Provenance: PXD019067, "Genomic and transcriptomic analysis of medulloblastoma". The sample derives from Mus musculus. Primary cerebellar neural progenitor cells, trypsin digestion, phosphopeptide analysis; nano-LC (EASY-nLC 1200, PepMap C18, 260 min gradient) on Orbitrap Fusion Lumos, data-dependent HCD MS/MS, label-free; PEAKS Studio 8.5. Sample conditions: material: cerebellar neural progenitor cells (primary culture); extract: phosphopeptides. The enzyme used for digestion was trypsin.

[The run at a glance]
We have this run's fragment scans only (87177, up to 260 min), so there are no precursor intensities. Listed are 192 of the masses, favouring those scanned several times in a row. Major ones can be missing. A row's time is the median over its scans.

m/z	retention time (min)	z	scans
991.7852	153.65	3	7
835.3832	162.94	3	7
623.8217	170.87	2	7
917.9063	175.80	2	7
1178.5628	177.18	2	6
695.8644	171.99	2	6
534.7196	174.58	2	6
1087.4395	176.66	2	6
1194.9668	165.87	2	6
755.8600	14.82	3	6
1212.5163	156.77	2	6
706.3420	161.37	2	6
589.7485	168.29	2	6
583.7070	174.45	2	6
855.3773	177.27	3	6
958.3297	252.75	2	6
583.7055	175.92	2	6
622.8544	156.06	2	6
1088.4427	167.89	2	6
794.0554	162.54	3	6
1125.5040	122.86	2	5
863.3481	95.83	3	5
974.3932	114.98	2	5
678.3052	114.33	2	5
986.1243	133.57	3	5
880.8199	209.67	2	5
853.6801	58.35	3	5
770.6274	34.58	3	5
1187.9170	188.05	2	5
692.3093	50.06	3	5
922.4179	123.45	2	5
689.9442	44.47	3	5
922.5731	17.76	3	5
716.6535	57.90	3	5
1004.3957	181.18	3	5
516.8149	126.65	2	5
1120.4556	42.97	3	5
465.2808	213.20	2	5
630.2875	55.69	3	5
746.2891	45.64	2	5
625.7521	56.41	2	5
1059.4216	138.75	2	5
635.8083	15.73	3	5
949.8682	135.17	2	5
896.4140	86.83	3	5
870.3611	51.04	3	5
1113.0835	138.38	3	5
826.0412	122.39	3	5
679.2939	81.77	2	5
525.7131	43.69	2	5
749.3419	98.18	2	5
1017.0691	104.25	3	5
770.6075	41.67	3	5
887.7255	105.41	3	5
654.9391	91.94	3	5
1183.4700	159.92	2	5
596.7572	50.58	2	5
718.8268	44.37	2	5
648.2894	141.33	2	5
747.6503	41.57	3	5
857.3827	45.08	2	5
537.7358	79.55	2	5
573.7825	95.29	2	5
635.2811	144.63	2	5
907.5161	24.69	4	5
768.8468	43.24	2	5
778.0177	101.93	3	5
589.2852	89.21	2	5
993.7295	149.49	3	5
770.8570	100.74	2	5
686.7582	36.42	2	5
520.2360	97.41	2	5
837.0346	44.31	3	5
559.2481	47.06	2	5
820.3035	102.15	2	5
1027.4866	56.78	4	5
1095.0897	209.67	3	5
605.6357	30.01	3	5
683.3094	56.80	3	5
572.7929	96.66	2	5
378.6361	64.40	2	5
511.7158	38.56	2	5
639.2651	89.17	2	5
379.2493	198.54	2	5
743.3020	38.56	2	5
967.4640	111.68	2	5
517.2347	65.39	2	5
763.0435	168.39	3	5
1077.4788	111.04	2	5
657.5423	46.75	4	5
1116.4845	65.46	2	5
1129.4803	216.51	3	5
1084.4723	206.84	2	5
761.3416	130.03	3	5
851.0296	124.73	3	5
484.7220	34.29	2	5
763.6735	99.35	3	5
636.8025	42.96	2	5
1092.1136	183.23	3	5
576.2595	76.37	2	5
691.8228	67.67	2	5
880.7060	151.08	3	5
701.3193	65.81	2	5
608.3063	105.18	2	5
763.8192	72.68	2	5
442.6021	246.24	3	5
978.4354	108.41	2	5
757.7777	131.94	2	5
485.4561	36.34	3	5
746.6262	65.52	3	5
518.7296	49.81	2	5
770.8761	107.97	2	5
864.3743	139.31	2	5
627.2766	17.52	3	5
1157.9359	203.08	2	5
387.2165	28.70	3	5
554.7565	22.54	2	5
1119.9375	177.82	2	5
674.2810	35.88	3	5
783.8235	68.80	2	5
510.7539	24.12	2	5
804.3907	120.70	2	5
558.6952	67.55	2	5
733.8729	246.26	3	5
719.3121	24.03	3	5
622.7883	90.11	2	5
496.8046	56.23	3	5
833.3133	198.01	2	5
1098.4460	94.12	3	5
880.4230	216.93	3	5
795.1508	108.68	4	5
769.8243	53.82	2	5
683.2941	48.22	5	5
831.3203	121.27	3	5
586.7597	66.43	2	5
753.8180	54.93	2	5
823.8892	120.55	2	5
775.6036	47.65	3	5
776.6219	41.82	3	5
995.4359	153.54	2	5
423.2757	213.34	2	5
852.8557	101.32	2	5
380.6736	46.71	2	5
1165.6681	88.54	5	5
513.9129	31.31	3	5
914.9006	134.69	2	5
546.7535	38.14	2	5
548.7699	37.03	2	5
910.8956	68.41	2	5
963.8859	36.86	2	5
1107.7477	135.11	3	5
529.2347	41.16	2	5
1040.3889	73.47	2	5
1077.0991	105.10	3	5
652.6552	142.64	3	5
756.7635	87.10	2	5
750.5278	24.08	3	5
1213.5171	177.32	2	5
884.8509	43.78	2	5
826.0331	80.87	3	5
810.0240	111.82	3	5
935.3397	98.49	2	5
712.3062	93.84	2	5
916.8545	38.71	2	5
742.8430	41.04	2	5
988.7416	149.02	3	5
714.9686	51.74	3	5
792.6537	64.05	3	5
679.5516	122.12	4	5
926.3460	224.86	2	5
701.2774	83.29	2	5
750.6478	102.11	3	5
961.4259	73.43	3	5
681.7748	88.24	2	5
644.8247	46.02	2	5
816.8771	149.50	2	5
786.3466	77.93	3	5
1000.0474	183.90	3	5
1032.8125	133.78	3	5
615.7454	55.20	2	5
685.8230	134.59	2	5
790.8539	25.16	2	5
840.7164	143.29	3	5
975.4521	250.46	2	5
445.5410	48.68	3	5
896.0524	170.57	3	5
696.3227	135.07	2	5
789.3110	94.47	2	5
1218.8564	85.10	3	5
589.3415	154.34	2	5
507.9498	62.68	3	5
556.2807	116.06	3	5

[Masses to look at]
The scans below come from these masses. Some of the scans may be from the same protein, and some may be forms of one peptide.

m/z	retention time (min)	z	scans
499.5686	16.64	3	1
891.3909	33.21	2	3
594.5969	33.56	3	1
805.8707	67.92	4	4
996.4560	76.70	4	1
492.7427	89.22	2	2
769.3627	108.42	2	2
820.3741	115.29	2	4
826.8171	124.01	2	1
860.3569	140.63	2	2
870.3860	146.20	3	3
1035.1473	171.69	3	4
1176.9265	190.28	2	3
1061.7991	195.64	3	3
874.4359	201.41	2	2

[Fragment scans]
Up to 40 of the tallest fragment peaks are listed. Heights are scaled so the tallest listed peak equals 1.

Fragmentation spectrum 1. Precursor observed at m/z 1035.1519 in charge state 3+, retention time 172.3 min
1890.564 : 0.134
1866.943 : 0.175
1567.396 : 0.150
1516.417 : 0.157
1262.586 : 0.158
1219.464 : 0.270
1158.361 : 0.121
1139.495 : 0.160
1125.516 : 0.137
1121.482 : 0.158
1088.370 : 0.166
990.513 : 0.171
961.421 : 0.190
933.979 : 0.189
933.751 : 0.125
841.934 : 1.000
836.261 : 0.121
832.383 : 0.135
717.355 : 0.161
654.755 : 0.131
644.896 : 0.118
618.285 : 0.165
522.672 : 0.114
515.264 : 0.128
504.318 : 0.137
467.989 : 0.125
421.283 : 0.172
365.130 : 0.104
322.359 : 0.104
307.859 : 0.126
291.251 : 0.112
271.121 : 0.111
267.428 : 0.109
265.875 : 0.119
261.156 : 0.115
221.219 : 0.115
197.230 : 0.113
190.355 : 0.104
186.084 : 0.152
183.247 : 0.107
Matched peaks:
261.156  y(2)
421.283  internal-PPLL
618.285  y(5)
717.355  y(6)
832.383  y(7)
841.934  y(15)++
933.979  y(17)++
961.421  y(8)
990.513  y(18)++
1139.495  b(11)-H3PO4
1219.464  b(11)-H2O
1262.586  y(11)
1866.943  y(17)
Likeliest peptide: HS[Phospho]SGEQETSTLPSPPLLTTVEDVNQDNK
How sure: 30%
Lower-ranked matches: HSS[Phospho]GEQETSTLPSPPLLTTVEDVNQDNK, 25%; HSSGEQETS[Phospho]TLPSPPLLTTVEDVNQDNK, 20%; HSSGEQET[Phospho]STLPSPPLLTTVEDVNQDNK, 10%
Protein: Granule associated Rac and RHOG effector 1 (Garre1, Q8C5X1)

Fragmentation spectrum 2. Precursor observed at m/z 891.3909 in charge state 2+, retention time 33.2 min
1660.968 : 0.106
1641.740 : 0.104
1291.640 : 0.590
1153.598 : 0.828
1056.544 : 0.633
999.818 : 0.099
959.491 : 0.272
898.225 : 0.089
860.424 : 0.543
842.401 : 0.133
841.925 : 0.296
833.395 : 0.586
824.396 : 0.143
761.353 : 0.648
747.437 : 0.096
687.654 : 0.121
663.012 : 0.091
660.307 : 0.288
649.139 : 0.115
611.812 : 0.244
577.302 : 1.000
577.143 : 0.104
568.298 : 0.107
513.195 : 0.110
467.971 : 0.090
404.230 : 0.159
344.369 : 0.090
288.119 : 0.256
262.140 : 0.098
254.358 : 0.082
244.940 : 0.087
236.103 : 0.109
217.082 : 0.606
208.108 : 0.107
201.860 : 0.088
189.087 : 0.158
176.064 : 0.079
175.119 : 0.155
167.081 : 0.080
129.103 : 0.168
Matched peaks:
175.119  y(1)
189.087  a(2)
217.082  b(2)
288.119  b(3)
568.298  y(11)-H2O++
577.302  y(11)++
611.812  y(12)-H3PO4++
660.307  y(6)
761.353  y(7)
842.401  precursor-H3PO4++
860.424  y(8)
959.491  y(9)
1056.544  y(10)
1153.598  y(11)
Likeliest peptide: SEASSS[Phospho]PPVVTSSSHSR
How sure: 95%
Protein: Transcription factor SOX-2 (Sox2, P48432)

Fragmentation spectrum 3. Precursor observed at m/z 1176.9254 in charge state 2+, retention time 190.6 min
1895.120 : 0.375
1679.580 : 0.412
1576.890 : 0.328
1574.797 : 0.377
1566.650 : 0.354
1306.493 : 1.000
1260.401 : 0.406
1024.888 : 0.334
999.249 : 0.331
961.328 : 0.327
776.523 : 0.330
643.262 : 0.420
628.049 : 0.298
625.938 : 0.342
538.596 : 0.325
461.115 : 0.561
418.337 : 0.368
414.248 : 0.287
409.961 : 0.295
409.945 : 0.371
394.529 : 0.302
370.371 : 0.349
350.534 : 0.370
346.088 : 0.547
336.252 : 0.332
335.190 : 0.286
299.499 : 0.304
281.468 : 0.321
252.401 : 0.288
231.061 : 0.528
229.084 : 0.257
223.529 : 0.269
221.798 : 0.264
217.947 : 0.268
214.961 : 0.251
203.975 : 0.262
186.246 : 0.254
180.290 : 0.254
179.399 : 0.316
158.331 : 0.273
Matched peaks:
231.061  b(2)
346.088  b(3)
461.115  b(4)
1260.401  y(10)
1306.493  y(12)-H3PO4
1566.650  y(14)-H3PO4
Likeliest peptide: DDDDIDLFGSDDEEES[Phospho]EEAK
How sure: 90%
Protein: Elongation factor 1-beta (Eef1b, O70251)

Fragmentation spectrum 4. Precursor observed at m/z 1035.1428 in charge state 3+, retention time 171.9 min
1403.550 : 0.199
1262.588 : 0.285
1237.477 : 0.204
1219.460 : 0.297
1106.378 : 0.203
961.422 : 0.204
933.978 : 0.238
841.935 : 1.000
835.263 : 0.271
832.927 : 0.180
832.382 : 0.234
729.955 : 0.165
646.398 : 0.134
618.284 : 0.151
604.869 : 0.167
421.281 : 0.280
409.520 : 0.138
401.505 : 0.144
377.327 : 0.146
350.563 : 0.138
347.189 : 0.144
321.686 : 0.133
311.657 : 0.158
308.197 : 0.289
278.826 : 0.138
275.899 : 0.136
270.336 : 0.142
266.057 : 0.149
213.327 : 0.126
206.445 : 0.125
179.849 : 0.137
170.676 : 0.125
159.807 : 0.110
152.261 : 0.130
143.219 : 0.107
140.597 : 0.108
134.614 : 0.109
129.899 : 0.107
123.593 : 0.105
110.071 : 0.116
Matched peaks:
110.071  imm H
308.197  internal-PPL
421.281  internal-PPLL
618.284  y(5)
832.382  y(7)
832.927  y(15)-H2O++
835.263  b(7)
841.935  y(15)++
933.978  y(17)++
961.422  y(8)
1106.378  b(10)-H2O
1219.460  b(11)-H2O
1237.477  b(11)
1262.588  y(11)
1403.550  b(13)-H2O
Likeliest peptide: HS[Phospho]SGEQETSTLPSPPLLTTVEDVNQDNK
How sure: 45%
Lower-ranked matches: HSS[Phospho]GEQETSTLPSPPLLTTVEDVNQDNK, 35%
Protein: Granule associated Rac and RHOG effector 1 (Garre1, Q8C5X1)

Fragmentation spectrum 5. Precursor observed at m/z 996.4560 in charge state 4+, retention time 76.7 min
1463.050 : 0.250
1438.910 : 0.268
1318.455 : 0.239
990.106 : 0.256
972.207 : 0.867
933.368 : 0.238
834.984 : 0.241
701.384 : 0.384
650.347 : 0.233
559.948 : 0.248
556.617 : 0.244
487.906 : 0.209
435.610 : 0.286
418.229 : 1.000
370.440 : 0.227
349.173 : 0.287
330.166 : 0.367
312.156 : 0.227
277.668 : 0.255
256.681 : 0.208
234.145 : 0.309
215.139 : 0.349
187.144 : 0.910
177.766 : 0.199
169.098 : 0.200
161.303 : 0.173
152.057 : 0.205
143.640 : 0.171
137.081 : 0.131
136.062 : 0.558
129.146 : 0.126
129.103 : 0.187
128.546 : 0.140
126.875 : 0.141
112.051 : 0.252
Matched peaks:
129.103  y(1)-H2O
187.144  a(2)
215.139  b(2)
234.145  y(2)
312.156  b(3)-H2O
330.166  b(3)
418.229  y(4)
650.347  y(13)++
701.384  y(7)
Likeliest peptide: TIDLGAAAHYTGDKAS[Phospho]PDQNASTHT[Phospho]PQSSAKPSVPSSK
How sure: 15%
Lower-ranked matches: TIDLGAAAHYTGDKAS[Phospho]PDQNAS[Phospho]THTPQSSAKPSVPSSK, 10%; TIDLGAAAHYTGDKAS[Phospho]PDQNAST[Phospho]HTPQSSAKPSVPSSK, 5%; TIDLGAAAHYT[Phospho]GDKAS[Phospho]PDQNASTHTPQSSAKPSVPSSK, 5%
Protein: Clathrin interactor 1 (Clint1, Q99KN9), if the peptide is right

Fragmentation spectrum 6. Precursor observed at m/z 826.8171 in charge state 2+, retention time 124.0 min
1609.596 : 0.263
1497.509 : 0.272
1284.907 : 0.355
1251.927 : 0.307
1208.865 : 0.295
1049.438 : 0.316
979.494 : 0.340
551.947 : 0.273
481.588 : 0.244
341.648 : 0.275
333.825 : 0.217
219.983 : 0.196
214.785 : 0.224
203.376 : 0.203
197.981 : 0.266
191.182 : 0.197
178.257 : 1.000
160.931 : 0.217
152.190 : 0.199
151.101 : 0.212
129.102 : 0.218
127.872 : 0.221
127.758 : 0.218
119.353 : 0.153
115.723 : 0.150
Matched peaks: nothing assigned
Likeliest peptide: no peptide assigned

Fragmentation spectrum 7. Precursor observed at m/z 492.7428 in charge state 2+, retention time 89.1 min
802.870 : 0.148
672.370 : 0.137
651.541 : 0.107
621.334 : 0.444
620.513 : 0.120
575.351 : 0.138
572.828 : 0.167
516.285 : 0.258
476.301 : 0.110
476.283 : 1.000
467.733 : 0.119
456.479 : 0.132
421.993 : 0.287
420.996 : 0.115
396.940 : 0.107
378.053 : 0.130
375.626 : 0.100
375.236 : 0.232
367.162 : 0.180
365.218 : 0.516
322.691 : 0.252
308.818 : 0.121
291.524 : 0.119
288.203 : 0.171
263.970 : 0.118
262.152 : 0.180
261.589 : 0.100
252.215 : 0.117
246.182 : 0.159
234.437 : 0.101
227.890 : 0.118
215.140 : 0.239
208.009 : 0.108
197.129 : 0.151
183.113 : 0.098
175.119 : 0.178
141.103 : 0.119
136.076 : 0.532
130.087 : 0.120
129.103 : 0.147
Matched peaks:
175.119  y(1)
215.140  a(2)
262.152  y(2)
322.691  y(6)-H3PO4++
375.236  y(3)
476.283  y(4)
575.351  y(5)
Likeliest peptide: ELS[Phospho]VTISR
How sure: 99%
Protein: Cytospin-B (Specc1, Q5SXY1)

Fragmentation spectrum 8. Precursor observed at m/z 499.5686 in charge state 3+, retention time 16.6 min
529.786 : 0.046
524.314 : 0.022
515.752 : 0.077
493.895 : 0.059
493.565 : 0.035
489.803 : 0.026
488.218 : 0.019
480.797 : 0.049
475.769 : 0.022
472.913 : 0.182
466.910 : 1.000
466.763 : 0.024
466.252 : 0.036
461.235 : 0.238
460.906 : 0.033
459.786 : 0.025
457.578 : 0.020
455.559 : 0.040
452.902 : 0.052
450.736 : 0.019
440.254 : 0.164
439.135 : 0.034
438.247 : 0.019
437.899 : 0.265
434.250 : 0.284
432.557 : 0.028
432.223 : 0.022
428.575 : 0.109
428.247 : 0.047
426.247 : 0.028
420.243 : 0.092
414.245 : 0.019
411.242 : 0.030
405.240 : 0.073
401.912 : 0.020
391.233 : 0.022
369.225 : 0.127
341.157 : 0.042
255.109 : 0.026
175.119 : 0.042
Matched peaks: nothing assigned
Likeliest peptide: not identified

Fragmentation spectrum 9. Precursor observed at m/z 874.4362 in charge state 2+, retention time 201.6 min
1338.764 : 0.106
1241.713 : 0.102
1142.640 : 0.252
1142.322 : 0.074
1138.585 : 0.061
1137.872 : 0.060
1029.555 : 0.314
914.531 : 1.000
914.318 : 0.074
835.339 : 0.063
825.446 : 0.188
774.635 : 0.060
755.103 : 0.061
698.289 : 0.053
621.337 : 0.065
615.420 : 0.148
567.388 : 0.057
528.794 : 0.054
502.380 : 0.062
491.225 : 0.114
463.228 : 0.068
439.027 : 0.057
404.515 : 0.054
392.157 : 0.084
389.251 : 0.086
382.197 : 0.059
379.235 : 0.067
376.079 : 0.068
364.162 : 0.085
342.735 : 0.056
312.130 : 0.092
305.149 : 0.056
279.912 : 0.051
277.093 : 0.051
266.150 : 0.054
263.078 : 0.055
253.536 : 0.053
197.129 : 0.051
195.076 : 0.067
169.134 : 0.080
Matched peaks:
169.134  internal-PV-CO
197.129  internal-PV
312.130  b(4)-H3PO4
389.251  y(3)
615.420  y(5)
621.337  b(7)-H3PO4
825.446  precursor-H3PO4++
914.531  y(8)
1029.555  y(9)
1142.640  y(10)
1241.713  y(11)
1338.764  y(12)
Likeliest peptide: GNAS[Phospho]PVLDPSDLILTR
How sure: 90%
Protein: GPN-loop GTPase 1 (Gpn1, Q8VCE2)

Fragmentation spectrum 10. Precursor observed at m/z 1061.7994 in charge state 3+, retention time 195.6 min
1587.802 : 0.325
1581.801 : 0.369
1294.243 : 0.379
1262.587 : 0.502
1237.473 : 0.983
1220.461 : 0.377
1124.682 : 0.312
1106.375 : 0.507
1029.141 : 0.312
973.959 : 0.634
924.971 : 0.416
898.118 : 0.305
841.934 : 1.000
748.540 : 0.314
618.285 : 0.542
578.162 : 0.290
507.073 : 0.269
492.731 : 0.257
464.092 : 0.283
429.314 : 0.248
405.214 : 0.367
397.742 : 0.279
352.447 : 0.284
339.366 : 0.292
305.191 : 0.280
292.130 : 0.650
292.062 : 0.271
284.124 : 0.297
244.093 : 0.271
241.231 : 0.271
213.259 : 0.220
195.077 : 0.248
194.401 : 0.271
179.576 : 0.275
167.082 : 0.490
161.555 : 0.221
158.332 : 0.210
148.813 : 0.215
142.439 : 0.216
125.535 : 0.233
Matched peaks:
578.162  b(5)
618.285  y(5)
841.934  y(15)++
924.971  y(17)-H3PO4++
973.959  y(17)++
1029.141  precursor-H3PO4+++
1106.375  b(10)-H2O
1237.473  b(11)
1262.587  y(11)
Likeliest peptide: HS[Phospho]SGEQETSTLPS[Phospho]PPLLTTVEDVNQDNK
How sure: 30%
Lower-ranked matches: HSS[Phospho]GEQETSTLPS[Phospho]PPLLTTVEDVNQDNK, 25%
Protein: Granule associated Rac and RHOG effector 1 (Garre1, Q8C5X1), if the peptide is right

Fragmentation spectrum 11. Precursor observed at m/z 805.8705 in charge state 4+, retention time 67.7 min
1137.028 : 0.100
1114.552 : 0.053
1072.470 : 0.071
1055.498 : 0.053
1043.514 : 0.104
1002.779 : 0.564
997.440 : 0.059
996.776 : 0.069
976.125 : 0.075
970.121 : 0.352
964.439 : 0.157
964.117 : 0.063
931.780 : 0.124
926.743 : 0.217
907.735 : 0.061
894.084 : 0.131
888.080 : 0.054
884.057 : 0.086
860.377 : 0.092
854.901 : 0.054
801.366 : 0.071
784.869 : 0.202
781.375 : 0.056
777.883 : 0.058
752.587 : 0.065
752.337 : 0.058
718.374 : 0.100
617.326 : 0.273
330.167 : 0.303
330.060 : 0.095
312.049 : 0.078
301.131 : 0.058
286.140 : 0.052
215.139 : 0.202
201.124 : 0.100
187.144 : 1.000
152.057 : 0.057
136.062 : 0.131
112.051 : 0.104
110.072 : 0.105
Matched peaks:
110.072  imm H
187.144  a(2)
201.124  y(2)-NH3
215.139  b(2)
286.140  internal-DLG
301.131  internal-HY
330.167  b(3)
617.326  y(6)
718.374  y(7)
752.337  y(29)++++
752.587  y(29)++++ isotope
777.883  b(16)-H3PO4++
781.375  precursor-H3PO4++++
784.869  y(15)++
801.366  precursor-H2O++++
854.901  y(17)-H3PO4++
860.377  y(24)+++
884.057  y(25)+++
907.735  y(26)+++
926.743  y(27)+++
964.439  y(28)+++
1002.779  y(29)+++
1043.514  y(10)
1055.498  y(21)-H3PO4++
1114.552  b(11)
1137.028  y(22)-H3PO4++
Likeliest peptide: TIDLGAAAHYTGDKAS[Phospho]PDQNASTHTPQSSAK
How sure: 85%
Protein: Clathrin interactor 1 (Clint1, Q99KN9)

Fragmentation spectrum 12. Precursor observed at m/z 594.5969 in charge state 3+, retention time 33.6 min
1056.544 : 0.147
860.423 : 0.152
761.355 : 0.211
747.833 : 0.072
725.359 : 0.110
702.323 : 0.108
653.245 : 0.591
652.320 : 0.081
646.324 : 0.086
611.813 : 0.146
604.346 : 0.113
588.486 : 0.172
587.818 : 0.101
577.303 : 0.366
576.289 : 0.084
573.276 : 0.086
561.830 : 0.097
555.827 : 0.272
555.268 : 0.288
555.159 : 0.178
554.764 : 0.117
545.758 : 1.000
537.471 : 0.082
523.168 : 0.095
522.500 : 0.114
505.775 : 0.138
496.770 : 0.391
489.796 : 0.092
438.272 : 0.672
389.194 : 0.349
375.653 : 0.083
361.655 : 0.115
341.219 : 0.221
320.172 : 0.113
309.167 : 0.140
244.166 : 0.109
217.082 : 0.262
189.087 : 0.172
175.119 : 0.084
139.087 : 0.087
Same neutral mass as scan 2, at another charge and at about the same time. Recurring here: that scan's b(2), y(1), y(7), y(8), y(10) and y(11)++.
Matched peaks:
175.119  y(1)
189.087  a(2)
217.082  b(2)
555.268  y(5)-H2O
573.276  y(5)
577.303  y(11)++
611.813  y(12)-H3PO4++
747.833  y(14)++
761.355  y(7)
860.423  y(8)
1056.544  y(10)
Likeliest peptide: SEASSS[Phospho]PPVVTSSSHSR
How sure: 95%
Protein: Transcription factor SOX-2 (Sox2, P48432)

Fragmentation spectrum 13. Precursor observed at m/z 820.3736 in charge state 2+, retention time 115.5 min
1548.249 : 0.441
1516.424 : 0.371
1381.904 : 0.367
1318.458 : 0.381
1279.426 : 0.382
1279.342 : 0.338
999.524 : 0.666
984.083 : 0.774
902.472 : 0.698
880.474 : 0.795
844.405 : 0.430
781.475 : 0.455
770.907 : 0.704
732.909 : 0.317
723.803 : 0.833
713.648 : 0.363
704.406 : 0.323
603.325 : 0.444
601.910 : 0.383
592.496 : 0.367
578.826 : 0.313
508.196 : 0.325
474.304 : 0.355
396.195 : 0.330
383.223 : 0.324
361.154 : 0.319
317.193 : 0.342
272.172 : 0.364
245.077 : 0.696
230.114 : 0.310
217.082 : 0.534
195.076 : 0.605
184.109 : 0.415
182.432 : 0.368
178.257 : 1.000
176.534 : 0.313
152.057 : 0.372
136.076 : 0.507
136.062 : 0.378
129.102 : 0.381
Matched peaks:
272.172  y(2)
603.325  y(5)
902.472  y(8)
999.524  y(9)
Likeliest peptide: LSGDTS[Phospho]PPTTPSFPR
How sure: 70%
Lower-ranked matches: LSGDT[Phospho]SPPTTPSFPR, 15%; LS[Phospho]GDTSPPTTPSFPR, 5%
Protein: Lethal(3)malignant brain tumor-like protein 3 (L3mbtl3, Q8BLB7)

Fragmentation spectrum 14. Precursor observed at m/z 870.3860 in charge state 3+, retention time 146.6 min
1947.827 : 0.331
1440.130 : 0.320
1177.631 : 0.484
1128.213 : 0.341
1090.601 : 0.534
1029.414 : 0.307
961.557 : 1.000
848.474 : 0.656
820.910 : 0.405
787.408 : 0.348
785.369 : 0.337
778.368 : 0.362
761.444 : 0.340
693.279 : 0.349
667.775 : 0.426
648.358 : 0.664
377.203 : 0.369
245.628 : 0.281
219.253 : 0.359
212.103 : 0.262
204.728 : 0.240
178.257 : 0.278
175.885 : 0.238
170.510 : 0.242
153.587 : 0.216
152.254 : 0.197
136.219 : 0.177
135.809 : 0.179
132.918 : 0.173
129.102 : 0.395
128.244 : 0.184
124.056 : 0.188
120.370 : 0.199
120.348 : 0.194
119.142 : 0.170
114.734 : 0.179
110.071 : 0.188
Matched peaks:
129.102  y(1)-H2O
377.203  y(3)
648.358  y(6)
667.775  b(14)-H3PO4++
761.444  y(7)
787.408  y(15)++
848.474  y(8)
961.557  y(9)
1090.601  y(10)
1177.631  y(11)
Likeliest peptide: SSKGS[Phospho]PTGSS[Phospho]PNNASELSLASLTEK
How sure: 25%
Lower-ranked matches: S[Phospho]SKGS[Phospho]PTGSSPNNASELSLASLTEK, 15%; SS[Phospho]KGS[Phospho]PTGSSPNNASELSLASLTEK, 10%; S[Phospho]SKGSPTGSS[Phospho]PNNASELSLASLTEK, 5%
Protein: Cytospin-B (Specc1, Q5SXY1), if the peptide is right

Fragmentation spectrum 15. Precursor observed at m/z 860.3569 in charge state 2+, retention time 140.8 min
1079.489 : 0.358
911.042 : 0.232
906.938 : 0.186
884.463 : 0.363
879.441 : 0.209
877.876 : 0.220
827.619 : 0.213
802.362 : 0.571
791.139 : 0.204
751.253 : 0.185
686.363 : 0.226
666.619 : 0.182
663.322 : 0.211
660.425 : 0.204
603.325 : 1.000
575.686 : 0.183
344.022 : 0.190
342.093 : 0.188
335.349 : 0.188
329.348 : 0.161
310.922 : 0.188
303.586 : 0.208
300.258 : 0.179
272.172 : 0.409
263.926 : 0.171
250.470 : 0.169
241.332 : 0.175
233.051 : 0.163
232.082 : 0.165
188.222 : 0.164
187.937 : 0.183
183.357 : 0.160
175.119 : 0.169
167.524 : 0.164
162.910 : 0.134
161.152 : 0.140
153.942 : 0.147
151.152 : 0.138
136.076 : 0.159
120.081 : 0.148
Matched peaks:
120.081  imm F
175.119  y(1)
272.172  y(2)
603.325  y(5)
686.363  y(6)-H3PO4
884.463  y(8)-H3PO4
1079.489  y(9)
Likeliest peptide: LSGDTS[Phospho]PPTT[Phospho]PSFPR
How sure: 60%
Lower-ranked matches: LSGDT[Phospho]SPPTT[Phospho]PSFPR, 15%; LS[Phospho]GDTSPPTT[Phospho]PSFPR, 15%
Protein: Lethal(3)malignant brain tumor-like protein 3 (L3mbtl3, Q8BLB7)

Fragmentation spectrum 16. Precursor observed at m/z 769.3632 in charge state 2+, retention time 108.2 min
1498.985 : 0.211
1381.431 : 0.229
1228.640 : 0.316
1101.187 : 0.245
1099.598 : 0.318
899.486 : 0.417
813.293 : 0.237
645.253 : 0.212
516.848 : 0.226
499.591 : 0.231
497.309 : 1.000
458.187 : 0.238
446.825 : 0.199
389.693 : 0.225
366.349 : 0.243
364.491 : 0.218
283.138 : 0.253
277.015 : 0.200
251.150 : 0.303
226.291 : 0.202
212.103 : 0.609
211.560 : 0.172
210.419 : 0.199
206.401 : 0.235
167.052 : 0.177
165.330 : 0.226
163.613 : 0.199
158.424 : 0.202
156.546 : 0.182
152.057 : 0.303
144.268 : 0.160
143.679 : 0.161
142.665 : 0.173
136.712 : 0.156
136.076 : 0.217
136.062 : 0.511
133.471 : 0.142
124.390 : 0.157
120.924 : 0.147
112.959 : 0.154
Matched peaks:
212.103  b(3)-H3PO4
497.309  y(5)
899.486  y(9)
1099.598  y(11)
1228.640  y(12)
Likeliest peptide: S[Phospho]AAESISESVPVGPK
How sure: 90%
Protein: Ubiquitin carboxyl-terminal hydrolase 5 (Usp5, P56399)

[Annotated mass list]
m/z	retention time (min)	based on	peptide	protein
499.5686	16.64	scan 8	unknown	-
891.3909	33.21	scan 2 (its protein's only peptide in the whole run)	SEASSS[Phospho]PPVVTSSSHSR	Sox2 (rests on one peptide)
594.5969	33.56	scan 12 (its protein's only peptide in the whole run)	SEASSS[Phospho]PPVVTSSSHSR	Sox2 (rests on one peptide)
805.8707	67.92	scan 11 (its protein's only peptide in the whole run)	TIDLGAAAHYTGDKAS[Phospho]PDQNASTHTPQSSAK	Clint1 (rests on one peptide)
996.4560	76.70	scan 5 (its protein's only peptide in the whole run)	TIDLGAAAHYTGDKAS[Phospho]PDQNASTHT[Phospho]PQSSAKPSVPSSK (only a guess)	Clint1, if the peptide is right (rests on one peptide)
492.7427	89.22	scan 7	ELS[Phospho]VTISR	Specc1
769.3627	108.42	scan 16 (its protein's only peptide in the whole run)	S[Phospho]AAESISESVPVGPK	Usp5 (rests on one peptide)
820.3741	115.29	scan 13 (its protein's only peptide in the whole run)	LSGDTS[Phospho]PPTTPSFPR (site uncertain)	L3mbtl3 (rests on one peptide)
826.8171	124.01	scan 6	unknown	-
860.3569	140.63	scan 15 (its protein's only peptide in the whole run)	LSGDTS[Phospho]PPTT[Phospho]PSFPR (site uncertain)	L3mbtl3 (rests on one peptide)
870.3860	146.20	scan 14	SSKGS[Phospho]PTGSS[Phospho]PNNASELSLASLTEK (only a guess)	Specc1, if the peptide is right
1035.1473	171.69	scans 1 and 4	HS[Phospho]SGEQETSTLPSPPLLTTVEDVNQDNK (site uncertain)	Garre1
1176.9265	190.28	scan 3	DDDDIDLFGSDDEEES[Phospho]EEAK	Eef1b
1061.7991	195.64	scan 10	HS[Phospho]SGEQETSTLPS[Phospho]PPLLTTVEDVNQDNK (only a guess)	Garre1, if the peptide is right
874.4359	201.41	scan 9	GNAS[Phospho]PVLDPSDLILTR	Gpn1